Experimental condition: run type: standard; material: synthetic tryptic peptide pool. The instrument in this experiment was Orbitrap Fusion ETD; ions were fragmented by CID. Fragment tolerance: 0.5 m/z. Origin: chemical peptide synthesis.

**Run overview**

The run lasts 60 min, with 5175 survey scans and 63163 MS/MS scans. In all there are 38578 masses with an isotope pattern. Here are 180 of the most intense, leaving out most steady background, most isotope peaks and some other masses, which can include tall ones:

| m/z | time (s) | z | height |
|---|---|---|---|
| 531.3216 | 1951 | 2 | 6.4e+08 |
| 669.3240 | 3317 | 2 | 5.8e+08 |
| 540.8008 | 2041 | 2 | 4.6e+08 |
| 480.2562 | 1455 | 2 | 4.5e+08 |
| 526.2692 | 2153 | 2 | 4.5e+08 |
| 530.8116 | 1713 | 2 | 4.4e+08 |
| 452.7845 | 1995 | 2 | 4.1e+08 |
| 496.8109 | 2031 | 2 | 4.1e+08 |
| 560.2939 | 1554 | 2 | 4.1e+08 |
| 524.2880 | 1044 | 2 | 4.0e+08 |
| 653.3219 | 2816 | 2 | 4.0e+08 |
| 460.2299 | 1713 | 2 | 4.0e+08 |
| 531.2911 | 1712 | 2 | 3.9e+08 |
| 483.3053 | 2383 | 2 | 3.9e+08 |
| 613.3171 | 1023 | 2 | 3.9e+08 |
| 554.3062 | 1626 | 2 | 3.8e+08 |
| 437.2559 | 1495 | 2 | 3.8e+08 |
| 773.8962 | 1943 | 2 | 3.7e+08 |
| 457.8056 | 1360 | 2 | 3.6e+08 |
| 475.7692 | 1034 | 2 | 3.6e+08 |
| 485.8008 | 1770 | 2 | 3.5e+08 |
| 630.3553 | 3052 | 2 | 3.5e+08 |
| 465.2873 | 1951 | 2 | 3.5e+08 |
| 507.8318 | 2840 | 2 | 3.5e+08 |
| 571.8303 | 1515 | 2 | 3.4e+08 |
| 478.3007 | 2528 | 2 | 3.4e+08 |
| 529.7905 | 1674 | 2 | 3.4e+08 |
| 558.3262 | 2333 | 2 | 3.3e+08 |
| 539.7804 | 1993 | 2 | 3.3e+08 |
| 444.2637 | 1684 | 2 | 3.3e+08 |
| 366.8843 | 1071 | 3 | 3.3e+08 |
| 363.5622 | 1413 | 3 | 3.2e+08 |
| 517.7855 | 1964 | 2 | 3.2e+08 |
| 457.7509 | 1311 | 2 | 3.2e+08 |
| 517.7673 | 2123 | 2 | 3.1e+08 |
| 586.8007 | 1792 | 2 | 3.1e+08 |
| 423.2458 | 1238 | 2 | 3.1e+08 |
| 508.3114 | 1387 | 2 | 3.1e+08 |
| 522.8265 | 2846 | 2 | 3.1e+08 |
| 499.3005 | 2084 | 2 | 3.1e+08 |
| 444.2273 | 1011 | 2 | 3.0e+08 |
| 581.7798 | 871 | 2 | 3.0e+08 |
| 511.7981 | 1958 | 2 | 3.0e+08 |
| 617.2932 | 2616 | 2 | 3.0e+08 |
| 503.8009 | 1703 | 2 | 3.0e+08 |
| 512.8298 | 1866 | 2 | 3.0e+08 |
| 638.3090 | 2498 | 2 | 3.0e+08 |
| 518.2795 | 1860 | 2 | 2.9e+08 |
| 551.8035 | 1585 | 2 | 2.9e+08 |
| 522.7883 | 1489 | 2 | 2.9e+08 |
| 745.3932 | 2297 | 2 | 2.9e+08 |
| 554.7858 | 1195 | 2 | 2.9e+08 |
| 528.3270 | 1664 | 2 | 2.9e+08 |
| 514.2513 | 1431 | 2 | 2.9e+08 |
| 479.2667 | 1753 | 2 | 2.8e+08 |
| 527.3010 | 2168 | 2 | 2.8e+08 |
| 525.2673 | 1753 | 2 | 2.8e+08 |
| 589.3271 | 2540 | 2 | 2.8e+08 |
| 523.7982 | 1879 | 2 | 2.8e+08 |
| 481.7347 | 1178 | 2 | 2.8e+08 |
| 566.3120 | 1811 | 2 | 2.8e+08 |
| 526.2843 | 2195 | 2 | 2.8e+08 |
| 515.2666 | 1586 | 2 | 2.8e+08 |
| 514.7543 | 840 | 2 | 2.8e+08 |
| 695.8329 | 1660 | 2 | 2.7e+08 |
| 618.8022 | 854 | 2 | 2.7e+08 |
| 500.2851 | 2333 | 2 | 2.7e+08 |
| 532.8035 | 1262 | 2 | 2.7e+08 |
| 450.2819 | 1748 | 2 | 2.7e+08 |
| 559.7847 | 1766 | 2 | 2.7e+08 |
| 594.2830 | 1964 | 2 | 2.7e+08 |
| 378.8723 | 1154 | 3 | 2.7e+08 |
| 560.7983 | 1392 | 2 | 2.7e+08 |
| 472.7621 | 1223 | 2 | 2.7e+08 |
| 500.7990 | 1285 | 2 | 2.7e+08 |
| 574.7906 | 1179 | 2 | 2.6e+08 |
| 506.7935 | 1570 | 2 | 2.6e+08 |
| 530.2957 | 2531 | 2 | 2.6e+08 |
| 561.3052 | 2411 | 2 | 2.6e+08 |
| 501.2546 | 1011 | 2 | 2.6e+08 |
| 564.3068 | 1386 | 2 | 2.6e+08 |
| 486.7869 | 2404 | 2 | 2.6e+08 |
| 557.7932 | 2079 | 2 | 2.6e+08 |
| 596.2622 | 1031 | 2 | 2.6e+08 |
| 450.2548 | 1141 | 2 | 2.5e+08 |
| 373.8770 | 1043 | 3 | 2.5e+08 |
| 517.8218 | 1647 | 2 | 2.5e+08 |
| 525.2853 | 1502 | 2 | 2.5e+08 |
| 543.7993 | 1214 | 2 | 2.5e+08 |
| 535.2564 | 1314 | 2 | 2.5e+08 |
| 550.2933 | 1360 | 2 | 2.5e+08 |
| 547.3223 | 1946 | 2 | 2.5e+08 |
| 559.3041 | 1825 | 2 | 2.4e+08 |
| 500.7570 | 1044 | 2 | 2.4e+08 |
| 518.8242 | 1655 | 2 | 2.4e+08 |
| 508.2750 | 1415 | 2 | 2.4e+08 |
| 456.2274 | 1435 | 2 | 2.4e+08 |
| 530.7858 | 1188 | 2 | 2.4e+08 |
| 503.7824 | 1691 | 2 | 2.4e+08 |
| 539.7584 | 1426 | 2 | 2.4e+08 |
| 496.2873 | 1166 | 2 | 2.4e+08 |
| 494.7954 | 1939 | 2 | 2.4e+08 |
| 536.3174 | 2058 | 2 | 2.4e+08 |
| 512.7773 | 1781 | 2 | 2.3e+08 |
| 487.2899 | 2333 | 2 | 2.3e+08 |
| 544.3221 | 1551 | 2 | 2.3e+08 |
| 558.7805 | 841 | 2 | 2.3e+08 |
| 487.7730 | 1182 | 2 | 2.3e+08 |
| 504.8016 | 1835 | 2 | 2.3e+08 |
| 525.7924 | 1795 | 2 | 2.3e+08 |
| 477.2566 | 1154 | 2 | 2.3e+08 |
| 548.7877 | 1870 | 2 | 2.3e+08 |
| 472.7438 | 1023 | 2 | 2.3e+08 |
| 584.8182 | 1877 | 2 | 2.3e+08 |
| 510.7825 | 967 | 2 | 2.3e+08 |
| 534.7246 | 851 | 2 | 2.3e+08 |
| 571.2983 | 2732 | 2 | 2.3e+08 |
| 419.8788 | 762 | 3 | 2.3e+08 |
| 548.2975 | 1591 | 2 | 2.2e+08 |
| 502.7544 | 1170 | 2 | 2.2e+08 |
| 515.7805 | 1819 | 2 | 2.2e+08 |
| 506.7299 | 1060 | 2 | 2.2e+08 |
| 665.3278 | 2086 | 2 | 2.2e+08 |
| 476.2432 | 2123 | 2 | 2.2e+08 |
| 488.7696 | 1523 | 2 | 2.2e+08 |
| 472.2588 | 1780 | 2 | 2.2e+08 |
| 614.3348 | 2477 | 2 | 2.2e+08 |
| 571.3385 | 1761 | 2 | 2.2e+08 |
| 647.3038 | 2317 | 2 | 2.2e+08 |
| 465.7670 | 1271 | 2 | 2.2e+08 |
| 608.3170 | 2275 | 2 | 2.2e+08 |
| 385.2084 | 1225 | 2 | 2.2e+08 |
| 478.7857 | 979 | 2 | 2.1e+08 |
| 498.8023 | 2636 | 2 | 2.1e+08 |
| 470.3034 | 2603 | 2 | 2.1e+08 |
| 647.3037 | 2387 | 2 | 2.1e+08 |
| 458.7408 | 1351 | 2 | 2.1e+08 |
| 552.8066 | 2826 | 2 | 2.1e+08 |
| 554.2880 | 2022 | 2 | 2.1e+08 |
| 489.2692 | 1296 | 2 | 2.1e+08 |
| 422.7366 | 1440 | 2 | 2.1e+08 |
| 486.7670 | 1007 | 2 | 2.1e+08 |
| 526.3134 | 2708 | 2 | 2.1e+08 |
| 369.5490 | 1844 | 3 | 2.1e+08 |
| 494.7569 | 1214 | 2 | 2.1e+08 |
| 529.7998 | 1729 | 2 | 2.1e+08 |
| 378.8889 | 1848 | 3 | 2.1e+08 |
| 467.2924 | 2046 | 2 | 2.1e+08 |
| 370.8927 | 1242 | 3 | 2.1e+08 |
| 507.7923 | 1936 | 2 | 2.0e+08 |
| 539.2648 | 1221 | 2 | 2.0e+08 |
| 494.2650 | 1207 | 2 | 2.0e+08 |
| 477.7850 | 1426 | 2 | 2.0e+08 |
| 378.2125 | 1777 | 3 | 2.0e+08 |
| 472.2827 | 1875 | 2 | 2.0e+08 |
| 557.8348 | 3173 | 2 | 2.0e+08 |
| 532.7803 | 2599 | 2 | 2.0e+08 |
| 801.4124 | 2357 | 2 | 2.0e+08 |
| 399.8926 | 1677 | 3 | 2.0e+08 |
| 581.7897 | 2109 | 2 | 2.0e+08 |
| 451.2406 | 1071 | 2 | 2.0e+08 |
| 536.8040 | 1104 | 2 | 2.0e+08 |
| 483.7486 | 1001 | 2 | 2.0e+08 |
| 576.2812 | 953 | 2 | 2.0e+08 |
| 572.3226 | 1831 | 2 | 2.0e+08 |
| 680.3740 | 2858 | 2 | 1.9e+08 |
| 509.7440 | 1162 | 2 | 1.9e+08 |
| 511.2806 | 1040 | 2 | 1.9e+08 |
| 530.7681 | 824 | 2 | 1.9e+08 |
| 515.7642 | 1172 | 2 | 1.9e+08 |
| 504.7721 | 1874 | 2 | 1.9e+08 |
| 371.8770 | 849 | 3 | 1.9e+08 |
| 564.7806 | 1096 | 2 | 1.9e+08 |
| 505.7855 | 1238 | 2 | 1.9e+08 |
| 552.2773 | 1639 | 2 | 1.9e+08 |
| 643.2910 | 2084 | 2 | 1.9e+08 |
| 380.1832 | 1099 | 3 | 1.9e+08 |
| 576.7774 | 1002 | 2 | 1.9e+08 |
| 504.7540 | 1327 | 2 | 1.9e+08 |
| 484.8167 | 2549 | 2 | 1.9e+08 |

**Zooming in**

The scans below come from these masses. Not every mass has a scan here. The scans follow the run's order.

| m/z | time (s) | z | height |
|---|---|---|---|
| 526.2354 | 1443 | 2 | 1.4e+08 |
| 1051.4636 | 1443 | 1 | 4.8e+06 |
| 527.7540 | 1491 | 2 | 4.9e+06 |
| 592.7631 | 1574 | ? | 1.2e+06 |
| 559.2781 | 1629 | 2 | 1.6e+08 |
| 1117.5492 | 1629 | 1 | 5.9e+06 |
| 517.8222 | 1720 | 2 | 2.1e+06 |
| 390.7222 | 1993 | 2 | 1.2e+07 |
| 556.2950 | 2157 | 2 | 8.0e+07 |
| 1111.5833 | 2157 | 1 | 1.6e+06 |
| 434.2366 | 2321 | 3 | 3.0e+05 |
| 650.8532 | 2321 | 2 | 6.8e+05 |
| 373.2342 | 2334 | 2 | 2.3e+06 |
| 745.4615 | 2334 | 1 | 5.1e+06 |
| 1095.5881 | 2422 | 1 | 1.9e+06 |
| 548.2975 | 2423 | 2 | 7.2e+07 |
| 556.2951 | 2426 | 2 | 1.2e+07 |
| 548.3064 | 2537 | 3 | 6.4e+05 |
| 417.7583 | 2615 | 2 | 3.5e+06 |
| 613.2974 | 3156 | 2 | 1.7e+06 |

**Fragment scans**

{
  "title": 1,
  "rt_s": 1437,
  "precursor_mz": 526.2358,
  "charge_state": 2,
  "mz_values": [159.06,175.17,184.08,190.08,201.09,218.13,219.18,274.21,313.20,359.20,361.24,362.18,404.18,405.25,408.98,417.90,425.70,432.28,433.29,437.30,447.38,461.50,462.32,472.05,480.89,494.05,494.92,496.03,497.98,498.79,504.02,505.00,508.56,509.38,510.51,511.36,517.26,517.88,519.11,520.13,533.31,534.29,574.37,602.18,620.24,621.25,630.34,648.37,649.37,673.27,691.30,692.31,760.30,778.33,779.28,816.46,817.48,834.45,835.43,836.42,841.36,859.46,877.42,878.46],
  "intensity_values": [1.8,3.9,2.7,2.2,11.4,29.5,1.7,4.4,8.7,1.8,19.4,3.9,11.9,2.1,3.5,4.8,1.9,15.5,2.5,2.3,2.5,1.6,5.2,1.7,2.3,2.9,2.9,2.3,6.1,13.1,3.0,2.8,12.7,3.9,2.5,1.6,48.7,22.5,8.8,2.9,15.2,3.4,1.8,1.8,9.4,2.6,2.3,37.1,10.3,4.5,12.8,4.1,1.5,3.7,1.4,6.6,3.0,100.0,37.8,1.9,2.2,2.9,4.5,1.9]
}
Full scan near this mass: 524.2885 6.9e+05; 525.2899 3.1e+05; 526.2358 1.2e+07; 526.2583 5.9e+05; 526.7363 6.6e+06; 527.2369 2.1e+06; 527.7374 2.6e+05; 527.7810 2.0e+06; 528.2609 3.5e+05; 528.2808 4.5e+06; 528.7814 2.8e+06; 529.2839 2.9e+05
Top candidate: GC(cam)WDTASVR
Reliability: confident
Annotation: y7 834.45; precursor-18^2+ 517.26; y7 isotope 835.43; y6 648.37; b2 218.13; y3 361.24; y4 432.28; y5 533.31; b6 691.30; b3 404.18; b2-17 201.09; y6 isotope 649.37; b5 620.24; y7-18 816.46; y7^2+ 417.90; b8 877.42; b6-18 673.27; y2 274.21; b6 isotope 692.31; y1 175.17; y3 isotope 362.18; b7 778.33; y5 isotope 534.29; b8-18 859.46; b5 isotope 621.25; y4 isotope 433.29; y6-18 630.34; a2 190.08; b3 isotope 405.25; b8 isotope 878.46; b7-18 760.30; b7 isotope 779.28

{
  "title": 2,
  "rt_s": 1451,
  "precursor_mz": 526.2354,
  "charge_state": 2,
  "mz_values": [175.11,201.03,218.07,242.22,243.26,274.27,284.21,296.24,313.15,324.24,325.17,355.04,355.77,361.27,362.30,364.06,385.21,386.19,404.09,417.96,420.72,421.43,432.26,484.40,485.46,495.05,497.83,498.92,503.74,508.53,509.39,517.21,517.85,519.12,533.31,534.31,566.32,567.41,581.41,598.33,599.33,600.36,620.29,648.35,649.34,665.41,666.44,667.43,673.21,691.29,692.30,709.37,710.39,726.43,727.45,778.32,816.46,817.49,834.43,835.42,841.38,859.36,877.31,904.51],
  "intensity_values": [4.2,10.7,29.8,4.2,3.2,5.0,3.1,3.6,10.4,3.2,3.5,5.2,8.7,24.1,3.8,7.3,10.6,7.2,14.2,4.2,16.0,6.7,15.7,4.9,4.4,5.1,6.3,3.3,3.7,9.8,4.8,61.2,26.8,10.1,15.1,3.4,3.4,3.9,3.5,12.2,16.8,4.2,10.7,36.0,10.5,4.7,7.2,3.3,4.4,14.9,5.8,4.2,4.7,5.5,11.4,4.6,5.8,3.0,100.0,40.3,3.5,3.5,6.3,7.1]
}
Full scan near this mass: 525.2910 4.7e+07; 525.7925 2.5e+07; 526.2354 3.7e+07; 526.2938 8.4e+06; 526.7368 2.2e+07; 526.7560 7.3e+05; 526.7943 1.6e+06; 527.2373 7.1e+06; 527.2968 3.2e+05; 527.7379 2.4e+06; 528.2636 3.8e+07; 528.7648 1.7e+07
Same precursor as scan 1 and at about the same time. The peaks in common include that scan's b8, y1, y2, y3, y4, y5, y6 and y7.
Top candidate: GC(cam)WDTASVR
Reliability: confident
Annotation: y7 834.43; precursor-18^2+ 517.21; y7 isotope 835.42; y6 648.35; b2 218.07; y3 361.27; y4 432.26; y5 533.31; b6 691.29; b3 404.09; b2-17 201.03; b5 620.29; y6 isotope 649.34; b4 519.12; b8 877.31; y7-18 816.46; b6 isotope 692.30; y2 274.27; b7 778.32; b6-18 673.21; y1 175.11; y3 isotope 362.30; b8-18 859.36; y5 isotope 534.31

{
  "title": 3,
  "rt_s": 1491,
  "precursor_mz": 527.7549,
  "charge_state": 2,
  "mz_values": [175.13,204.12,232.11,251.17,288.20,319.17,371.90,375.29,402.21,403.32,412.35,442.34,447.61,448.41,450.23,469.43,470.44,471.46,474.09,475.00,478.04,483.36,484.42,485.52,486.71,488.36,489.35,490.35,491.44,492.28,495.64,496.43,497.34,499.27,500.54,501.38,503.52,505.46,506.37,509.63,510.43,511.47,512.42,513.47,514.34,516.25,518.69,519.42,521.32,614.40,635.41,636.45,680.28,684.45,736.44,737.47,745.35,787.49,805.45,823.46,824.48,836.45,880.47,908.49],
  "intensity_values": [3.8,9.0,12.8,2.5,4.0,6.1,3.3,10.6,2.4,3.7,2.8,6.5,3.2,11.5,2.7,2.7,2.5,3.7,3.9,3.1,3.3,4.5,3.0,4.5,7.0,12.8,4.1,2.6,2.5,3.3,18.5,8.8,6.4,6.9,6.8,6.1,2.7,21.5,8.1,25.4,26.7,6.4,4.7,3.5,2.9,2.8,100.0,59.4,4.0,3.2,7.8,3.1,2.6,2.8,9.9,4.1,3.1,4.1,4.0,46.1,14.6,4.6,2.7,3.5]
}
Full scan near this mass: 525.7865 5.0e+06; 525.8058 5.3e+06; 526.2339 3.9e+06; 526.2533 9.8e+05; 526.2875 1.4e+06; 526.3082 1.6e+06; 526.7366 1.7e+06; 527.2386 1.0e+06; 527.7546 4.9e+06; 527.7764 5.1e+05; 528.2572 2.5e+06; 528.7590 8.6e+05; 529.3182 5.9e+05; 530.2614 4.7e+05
Top candidate: C(cam)ASTM(ox)LSLR
Reliability: confident
Annotation: precursor-18^2+ 518.69; y7 823.46; y7 isotope 824.48; b2 232.11; y4 488.36; y3 375.29; y6 736.44; a2 204.12; y5 635.41; b3 319.17; y4 isotope 489.35; y6 isotope 737.47; y7-18 805.45; y2 288.20; y1 175.13; y5 isotope 636.45; b8 880.47; b6 680.28; b4-18 402.21

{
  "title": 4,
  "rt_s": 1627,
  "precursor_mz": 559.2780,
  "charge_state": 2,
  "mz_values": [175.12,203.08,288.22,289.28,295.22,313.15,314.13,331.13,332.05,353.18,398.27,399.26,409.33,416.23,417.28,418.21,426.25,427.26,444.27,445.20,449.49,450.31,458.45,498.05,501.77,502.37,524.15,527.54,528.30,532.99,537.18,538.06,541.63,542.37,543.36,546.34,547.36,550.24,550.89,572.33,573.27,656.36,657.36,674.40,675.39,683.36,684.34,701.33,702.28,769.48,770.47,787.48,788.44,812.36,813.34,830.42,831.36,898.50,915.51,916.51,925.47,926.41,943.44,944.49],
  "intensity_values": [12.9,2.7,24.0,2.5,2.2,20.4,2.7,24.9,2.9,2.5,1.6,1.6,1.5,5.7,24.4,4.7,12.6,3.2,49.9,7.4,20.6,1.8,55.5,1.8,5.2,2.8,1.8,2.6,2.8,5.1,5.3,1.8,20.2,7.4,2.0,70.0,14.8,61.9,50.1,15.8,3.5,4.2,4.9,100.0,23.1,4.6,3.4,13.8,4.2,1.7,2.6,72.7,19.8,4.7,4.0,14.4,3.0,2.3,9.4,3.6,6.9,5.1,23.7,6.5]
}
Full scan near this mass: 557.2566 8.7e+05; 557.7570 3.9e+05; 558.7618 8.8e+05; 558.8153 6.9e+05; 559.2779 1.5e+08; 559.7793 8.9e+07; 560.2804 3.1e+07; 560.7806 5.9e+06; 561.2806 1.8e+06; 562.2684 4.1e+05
Top candidate: DSQLQEELR
Reliability: confident
Annotation: y5 674.40; y6 787.48; y4 546.34; precursor-18^2+ 550.24; y7^2+ 458.45; b4 444.27; b3 331.13; y3 417.28; y2 288.22; b8 943.44; y5 isotope 675.39; y7-18^2+ 449.49; b3-18 313.15; y6 isotope 788.44; b5 572.33; y4 isotope 547.36; b7 830.42; b6 701.33; y1 or a2 175.12; b4-18 426.25; y7 915.51; b4 isotope 445.20; b8-18 925.47; b8 isotope 944.49; a4 416.23; y8^2+ 501.77; y5-17 657.36; y3 isotope 418.21; b7-18 812.36; b6-18 683.36; y5-18 656.36; b6 isotope 702.28; y7 isotope 916.51; b5 isotope 573.27; b7 isotope 831.36; y4-18 528.30; b2 203.08; y6-17 770.47; y7-17 898.50; y6-18 769.48; y3-18 399.26

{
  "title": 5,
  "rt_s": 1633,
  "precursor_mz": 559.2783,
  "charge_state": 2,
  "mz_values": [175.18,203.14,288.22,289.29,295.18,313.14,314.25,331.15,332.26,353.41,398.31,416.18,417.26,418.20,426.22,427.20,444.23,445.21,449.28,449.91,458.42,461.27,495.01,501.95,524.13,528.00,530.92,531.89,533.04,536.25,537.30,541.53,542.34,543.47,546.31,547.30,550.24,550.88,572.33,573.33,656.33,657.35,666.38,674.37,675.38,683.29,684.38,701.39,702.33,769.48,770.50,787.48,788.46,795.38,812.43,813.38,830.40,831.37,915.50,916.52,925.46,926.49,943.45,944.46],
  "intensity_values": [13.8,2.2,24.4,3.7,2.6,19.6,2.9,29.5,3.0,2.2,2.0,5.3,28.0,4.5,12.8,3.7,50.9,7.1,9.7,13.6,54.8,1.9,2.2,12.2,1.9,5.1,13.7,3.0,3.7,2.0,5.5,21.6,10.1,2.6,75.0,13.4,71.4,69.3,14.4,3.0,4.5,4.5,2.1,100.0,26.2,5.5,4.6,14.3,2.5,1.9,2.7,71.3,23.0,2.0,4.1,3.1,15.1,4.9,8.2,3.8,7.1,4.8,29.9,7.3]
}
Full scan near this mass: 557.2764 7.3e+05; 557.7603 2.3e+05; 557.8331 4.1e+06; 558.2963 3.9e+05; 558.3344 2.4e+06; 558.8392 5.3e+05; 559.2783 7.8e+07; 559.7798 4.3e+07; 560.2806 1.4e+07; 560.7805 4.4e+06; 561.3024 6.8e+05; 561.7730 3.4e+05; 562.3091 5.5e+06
Same precursor as scan 4 and at about the same time. Recurring here: scan 4's y2, y3, y4, y5, y6, y7, y7^2+ and y8^2+.
Top candidate: DSQLQEELR
Reliability: confident
Annotation: y5 674.37; y4 546.31; precursor-18^2+ 550.24; y6 787.48; y7^2+ 458.42; b4 444.23; b8 943.45; b3 331.15; y3 417.26; y5 isotope 675.38; y2 288.22; y6 isotope 788.46; b3-18 313.14; b7 830.40; b5 572.33; b6 701.39; y1 175.18; y4 isotope 547.30; b4-18 426.22; y8^2+ 501.95; y7-18^2+ 449.28; y7 915.50; b8 isotope 944.46; b8-18 925.46; b4 isotope 445.21; b6-18 683.29; b7 isotope 831.37; y5-18 656.33; y3 isotope 418.20; b7-18 812.43; y7 isotope 916.52; b5 isotope 573.33; y6-17 770.50; b6 isotope 702.33; b2 203.14; y6-18 769.48

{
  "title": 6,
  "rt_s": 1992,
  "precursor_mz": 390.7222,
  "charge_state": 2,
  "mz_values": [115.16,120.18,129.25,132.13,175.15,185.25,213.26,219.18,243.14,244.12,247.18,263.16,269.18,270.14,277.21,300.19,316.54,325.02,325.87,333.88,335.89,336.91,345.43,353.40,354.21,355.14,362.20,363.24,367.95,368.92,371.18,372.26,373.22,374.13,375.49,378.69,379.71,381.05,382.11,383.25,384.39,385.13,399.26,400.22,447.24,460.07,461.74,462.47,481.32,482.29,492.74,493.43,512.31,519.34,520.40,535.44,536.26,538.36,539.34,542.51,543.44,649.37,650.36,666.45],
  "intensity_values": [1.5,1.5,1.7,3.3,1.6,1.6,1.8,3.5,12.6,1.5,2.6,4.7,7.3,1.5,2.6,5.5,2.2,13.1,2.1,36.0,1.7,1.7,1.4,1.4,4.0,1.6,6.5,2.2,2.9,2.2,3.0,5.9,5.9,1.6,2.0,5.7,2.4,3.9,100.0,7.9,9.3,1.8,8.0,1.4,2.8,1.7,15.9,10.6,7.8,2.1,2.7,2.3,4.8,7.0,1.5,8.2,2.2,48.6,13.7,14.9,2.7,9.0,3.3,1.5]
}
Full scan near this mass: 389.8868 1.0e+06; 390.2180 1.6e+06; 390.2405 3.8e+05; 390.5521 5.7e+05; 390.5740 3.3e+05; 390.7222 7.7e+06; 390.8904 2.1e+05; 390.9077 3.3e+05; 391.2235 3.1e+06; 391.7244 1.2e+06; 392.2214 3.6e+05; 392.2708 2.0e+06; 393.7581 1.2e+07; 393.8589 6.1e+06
Top candidate: GGQGVLHL
Reliability: confident
Annotation: y5 538.36; y6^2+ 333.88; y5 isotope 539.34; b3 243.14; b7 649.37; b5 399.26; y4 481.32; y2 269.18; y7^2+ 362.20; b4 300.19; b6 512.31; y1 132.13; b7 isotope 650.36; a5 371.18; y4 isotope 482.29; b5 isotope 400.22

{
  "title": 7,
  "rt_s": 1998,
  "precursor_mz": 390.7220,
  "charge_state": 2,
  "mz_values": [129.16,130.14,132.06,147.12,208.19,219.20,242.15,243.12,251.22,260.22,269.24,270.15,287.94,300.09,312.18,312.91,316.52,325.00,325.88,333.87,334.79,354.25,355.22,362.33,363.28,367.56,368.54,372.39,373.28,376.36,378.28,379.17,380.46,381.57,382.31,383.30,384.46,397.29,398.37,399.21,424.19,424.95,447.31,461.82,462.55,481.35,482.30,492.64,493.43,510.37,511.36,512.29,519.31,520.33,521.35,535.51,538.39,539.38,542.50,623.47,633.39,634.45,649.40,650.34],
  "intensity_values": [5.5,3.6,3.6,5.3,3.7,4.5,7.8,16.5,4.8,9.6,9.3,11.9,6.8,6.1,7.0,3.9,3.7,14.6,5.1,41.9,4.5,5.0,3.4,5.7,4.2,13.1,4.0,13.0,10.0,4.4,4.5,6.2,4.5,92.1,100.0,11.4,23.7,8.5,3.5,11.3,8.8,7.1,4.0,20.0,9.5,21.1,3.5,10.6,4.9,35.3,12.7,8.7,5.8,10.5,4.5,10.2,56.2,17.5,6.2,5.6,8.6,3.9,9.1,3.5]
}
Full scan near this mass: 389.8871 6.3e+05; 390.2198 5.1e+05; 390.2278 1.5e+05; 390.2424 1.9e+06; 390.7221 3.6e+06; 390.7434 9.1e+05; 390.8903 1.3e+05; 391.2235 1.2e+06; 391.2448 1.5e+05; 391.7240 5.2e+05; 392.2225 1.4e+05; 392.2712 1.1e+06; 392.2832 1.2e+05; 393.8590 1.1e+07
The same precursor as scan 6 and at about the same time. Recurring here: that scan's b4, b5, b7, y1, y2, y4, y5 and y6^2+.
Top candidate: GGQGVLHL
Reliability: confident
Annotation: precursor-18^2+ 381.57; y5 538.39; y6^2+ 333.87; y4 481.35; y5 isotope 539.38; b3 243.12; b5 399.21; y2 269.24; b7 649.40; b4 300.09; y2-18 251.22; y1 132.06; b7 isotope 650.34; y4 isotope 482.30

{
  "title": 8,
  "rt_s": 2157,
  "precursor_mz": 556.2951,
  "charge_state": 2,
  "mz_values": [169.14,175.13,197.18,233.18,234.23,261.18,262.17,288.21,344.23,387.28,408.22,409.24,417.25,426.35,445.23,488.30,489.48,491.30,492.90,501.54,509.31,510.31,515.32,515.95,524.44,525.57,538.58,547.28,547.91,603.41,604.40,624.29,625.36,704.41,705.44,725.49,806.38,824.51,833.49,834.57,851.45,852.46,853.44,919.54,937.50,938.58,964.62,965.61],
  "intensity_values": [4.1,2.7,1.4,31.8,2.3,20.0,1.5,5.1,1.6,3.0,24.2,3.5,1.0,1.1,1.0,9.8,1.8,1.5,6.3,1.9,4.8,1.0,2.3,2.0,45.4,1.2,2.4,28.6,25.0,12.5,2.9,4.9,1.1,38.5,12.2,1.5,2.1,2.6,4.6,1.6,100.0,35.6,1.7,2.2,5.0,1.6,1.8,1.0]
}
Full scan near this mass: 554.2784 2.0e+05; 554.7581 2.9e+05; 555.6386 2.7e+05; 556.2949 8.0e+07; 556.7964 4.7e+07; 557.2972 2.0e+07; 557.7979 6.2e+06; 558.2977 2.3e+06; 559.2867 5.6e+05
Top candidate: M(ox)IFTDTVIR
Reliability: confident
Annotation: y7 851.45; y6 704.41; y7 isotope 852.46; a2 233.18; precursor-18^2+ 547.28; b3 408.22; b2 261.18; y5 603.41; y6 isotope 705.44; y4 488.30; y2 288.21; b8 937.50; b5 624.29; b4 509.31; y7-18 833.49; b3 isotope 409.24; y3 387.28; y5 isotope 604.40; y1 175.13; b7 824.51; b8-18 919.54; b7-18 806.38; y4 isotope 489.48; b8 isotope 938.58; y7-18 isotope 834.57; b4-18 491.30; b5 isotope 625.36; b4 isotope 510.31

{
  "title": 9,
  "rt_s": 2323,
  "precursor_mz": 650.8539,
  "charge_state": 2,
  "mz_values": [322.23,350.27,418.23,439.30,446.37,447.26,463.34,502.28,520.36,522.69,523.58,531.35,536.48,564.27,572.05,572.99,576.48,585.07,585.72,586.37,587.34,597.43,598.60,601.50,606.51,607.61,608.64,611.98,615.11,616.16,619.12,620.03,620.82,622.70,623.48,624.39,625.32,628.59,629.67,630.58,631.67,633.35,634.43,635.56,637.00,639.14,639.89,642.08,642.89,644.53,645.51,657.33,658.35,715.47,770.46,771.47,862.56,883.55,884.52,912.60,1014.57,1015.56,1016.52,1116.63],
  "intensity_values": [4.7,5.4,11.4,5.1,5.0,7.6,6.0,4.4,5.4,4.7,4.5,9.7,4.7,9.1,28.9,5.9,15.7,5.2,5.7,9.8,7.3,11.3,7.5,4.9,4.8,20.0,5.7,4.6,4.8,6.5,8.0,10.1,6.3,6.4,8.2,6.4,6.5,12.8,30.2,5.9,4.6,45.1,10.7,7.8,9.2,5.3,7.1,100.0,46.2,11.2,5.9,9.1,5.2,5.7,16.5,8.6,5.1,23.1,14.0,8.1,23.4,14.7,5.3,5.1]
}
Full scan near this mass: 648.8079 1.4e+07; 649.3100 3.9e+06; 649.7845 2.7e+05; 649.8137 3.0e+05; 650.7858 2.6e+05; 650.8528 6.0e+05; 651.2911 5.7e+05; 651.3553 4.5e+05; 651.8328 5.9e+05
Top candidate: SAKMLLAFYEK
Reliability: confident
Annotation: precursor-18^2+ 642.08; y9^2+ 572.05; y8 1014.57; y7 883.55; y10^2+ 607.61; y6 770.46; y8 isotope 1015.56; y7 isotope 884.52; b4 418.23; b6 644.53; y4 586.37; b5 531.35; y5 657.33; y6 isotope 771.47; b6 isotope 645.51; b7 715.47; y3 439.30; b8 862.56

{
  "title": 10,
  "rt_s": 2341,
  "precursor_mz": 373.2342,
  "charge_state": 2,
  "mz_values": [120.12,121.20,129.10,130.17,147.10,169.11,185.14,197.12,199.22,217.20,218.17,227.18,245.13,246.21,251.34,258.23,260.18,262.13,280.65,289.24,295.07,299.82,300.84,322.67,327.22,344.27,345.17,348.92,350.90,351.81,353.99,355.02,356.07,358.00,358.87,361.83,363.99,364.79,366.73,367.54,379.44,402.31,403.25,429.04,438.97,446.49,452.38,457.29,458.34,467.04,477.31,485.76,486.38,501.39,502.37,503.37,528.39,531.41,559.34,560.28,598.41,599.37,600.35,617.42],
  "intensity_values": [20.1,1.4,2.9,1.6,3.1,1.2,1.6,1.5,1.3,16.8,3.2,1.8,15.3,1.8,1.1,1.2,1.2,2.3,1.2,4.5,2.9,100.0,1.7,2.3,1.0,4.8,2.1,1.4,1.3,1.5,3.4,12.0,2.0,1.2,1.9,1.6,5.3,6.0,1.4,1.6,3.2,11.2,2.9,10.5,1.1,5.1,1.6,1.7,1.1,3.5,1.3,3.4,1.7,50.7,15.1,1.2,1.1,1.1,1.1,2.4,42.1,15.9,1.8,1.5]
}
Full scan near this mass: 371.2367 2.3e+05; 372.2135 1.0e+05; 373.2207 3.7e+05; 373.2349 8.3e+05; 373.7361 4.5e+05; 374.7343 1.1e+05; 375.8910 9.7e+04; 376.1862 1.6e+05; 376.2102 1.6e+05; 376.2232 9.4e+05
Top candidate: FPVLAAK
Reliability: confident
Annotation: y6^2+ 299.82; y5 501.39; y6 598.41; a2 217.20; b2 245.13; y5 isotope 502.37; y4 402.31; b3 344.27; y3 289.24; y2 218.17; y1 147.10; y1-18 129.10; y4 isotope 403.25

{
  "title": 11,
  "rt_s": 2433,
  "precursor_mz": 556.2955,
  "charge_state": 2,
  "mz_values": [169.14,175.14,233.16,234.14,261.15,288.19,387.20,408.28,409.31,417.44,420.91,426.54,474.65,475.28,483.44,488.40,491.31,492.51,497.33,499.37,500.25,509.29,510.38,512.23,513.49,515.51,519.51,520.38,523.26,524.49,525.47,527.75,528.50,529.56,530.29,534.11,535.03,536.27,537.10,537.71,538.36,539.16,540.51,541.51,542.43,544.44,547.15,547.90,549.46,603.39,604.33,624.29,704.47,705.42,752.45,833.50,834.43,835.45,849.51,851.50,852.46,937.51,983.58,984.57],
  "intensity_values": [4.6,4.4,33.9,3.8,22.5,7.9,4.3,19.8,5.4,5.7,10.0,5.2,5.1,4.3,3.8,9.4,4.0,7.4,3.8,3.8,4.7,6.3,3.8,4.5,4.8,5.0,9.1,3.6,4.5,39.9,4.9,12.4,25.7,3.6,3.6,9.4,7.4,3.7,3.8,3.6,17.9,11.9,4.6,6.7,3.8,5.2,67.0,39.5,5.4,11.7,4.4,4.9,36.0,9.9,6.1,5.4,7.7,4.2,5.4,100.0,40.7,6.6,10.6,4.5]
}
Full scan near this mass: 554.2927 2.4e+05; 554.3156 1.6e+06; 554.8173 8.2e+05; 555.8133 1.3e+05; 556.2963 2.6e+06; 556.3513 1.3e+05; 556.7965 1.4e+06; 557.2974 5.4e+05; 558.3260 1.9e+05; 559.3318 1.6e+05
Same precursor as scan 8, but 5 min later. Shared peaks include that scan's b8, y1, y2, y3, y4, y5, y6 and y7.
Top candidate: M(ox)IFTDTVIR
Reliability: confident
Annotation: y7 851.50; precursor-18^2+ 547.15; y7 isotope 852.46; y6 704.47; a2 233.16; b2 261.15; b3 408.28; y5 603.39; y6 isotope 705.42; y4 488.40; y2 288.19; y7-17 834.43; b8 937.51; b4 509.29; b3 isotope 409.31; y7-18 833.50; b5 624.29; y1 175.14; y5 isotope 604.33; y3 387.20; y7-17 isotope 835.45; b4-18 491.31

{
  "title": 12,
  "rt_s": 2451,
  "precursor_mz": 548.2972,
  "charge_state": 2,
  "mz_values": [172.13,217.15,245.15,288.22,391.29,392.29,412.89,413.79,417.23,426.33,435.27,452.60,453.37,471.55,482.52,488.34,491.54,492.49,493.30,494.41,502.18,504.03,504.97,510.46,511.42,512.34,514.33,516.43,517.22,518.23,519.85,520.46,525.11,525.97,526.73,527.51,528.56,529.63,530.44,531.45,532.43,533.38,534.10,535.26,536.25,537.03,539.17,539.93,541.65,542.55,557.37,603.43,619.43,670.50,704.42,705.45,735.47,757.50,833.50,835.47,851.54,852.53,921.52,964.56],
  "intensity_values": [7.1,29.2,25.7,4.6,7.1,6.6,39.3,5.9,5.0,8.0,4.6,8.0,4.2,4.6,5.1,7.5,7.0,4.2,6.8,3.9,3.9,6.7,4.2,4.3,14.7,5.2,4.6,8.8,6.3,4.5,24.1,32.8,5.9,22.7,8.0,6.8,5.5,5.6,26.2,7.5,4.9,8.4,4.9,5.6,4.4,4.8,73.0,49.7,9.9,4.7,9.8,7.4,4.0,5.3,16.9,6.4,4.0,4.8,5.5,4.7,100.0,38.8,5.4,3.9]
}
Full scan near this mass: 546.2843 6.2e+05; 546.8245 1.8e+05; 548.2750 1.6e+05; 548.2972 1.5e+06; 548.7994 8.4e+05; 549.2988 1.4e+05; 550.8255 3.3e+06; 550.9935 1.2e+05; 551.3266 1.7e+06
Compared with scan 8, the neutral mass is about 16.00 Da lighter. Recurring here: scan 8's y2, y4, y5, y6 and y7. Shifted by that mass: scan 8's b2 to 245.15, b4 to 493.30, b8 to 921.52.
Top candidate: MIFTDTVIR
Reliability: confident
Annotation: y7 851.54; precursor-18^2+ 539.17; y7 isotope 852.53; a2 217.15; b2 245.15; y6 704.42; y4 488.34; y5 603.43; b4 493.30; y6 isotope 705.45; y7-18 833.50; b8 921.52; y2 288.22; y8 964.56

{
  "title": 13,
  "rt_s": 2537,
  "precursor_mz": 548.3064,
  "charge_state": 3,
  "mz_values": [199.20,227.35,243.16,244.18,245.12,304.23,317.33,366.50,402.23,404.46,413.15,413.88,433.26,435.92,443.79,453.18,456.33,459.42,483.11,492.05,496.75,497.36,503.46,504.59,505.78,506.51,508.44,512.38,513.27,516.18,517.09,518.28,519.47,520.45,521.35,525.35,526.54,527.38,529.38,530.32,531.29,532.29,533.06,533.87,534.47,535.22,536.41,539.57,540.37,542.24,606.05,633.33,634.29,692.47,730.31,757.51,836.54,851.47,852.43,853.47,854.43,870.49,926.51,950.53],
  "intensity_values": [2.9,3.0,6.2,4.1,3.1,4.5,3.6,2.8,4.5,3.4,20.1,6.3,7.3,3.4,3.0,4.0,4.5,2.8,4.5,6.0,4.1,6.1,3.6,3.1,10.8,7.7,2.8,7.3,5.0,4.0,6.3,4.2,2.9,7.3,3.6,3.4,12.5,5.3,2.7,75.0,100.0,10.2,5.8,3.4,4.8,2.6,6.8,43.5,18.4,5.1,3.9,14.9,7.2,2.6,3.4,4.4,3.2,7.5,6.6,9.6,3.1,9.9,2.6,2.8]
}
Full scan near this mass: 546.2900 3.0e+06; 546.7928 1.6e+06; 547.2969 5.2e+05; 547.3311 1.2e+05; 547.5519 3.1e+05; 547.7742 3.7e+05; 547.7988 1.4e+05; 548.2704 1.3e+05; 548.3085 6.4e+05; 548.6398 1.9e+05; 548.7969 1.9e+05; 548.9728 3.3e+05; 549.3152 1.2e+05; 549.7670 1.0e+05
Top candidate: EKLQILDAVSLEER
Reliability: leaning
Annotation: y5 633.33; b9^2+ 505.78; y3 433.26; y5 isotope 634.29; y2 304.23; y7^2+ 402.23; y13^2+ 757.51

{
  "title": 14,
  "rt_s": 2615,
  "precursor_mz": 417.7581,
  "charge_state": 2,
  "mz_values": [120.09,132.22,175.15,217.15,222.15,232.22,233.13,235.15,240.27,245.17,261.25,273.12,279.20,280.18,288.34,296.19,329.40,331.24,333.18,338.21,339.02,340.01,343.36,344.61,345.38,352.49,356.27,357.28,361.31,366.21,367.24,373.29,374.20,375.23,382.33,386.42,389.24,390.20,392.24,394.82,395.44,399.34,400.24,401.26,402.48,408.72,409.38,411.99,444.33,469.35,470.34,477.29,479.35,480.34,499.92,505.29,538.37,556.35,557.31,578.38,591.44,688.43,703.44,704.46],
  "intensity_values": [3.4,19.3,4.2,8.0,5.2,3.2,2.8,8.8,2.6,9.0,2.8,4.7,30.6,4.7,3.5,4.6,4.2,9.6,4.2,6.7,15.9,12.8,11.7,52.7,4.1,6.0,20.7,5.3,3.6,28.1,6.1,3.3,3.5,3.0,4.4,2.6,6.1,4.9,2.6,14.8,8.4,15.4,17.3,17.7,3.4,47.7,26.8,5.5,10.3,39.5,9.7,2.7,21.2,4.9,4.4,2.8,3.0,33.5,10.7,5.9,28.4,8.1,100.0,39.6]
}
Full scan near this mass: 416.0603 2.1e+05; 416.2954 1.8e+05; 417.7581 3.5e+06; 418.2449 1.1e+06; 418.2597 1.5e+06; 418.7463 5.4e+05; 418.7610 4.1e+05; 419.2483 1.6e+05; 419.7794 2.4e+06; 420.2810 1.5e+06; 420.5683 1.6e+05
Top candidate: KQVLSFI
Reliability: fairly confident
Other contenders: KQVLSFL (doubtful)
Annotation (top candidate): b6 703.44; precursor-18^2+ 408.72; b6 isotope 704.46; b4 469.35; b5 556.35; y2 279.20; y3 366.21; y4 479.35; b3 356.27; y1 132.22; b5 isotope 557.31; b4 isotope 470.34; b4^2+ 235.15; y6-18 688.43; b3-18 338.21; y3 isotope 367.24; y5 578.38; b3 isotope 357.28; y4 isotope 480.34; Imm-F 120.09; b5-18 538.37; y2-18 261.25

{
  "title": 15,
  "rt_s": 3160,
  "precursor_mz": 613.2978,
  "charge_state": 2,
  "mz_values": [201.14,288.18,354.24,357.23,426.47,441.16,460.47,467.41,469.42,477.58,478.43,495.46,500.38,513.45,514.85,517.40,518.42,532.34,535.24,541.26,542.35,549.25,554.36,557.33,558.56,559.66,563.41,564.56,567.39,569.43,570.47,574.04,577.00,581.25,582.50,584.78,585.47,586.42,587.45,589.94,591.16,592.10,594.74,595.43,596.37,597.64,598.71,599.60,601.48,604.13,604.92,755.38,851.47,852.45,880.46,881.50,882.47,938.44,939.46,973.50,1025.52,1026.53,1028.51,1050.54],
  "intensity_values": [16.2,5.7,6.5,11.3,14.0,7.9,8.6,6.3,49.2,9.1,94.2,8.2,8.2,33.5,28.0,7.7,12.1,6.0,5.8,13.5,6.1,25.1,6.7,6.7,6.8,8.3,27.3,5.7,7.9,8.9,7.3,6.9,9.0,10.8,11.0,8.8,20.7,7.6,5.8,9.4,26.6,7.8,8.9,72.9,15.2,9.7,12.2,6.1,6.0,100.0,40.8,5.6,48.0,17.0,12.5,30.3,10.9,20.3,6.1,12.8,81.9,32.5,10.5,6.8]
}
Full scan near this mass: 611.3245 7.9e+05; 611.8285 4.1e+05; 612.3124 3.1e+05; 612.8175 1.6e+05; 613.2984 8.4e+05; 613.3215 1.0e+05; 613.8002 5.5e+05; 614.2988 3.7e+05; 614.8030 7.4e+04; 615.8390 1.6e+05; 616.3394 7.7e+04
Top candidate: not identified

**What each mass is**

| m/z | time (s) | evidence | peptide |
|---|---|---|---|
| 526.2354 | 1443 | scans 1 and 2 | GC(cam)WDTASVR |
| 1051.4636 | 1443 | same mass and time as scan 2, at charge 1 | GC(cam)WDTASVR |
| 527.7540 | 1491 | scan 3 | C(cam)ASTM(ox)LSLR |
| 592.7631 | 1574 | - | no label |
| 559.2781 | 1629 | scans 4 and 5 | DSQLQEELR |
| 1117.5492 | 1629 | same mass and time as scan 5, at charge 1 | DSQLQEELR |
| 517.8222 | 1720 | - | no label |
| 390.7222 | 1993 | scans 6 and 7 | GGQGVLHL |
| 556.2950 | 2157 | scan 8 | M(ox)IFTDTVIR |
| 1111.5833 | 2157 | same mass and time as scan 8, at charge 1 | M(ox)IFTDTVIR |
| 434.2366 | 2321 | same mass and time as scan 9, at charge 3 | SAKMLLAFYEK |
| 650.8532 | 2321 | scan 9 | SAKMLLAFYEK |
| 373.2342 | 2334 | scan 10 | FPVLAAK |
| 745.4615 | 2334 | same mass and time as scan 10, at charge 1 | FPVLAAK |
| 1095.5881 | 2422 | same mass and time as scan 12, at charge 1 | MIFTDTVIR |
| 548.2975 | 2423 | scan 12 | MIFTDTVIR |
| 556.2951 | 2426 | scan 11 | M(ox)IFTDTVIR |
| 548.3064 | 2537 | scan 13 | EKLQILDAVSLEER (uncertain) |
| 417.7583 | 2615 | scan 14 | KQVLSFI |
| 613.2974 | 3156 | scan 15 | no label |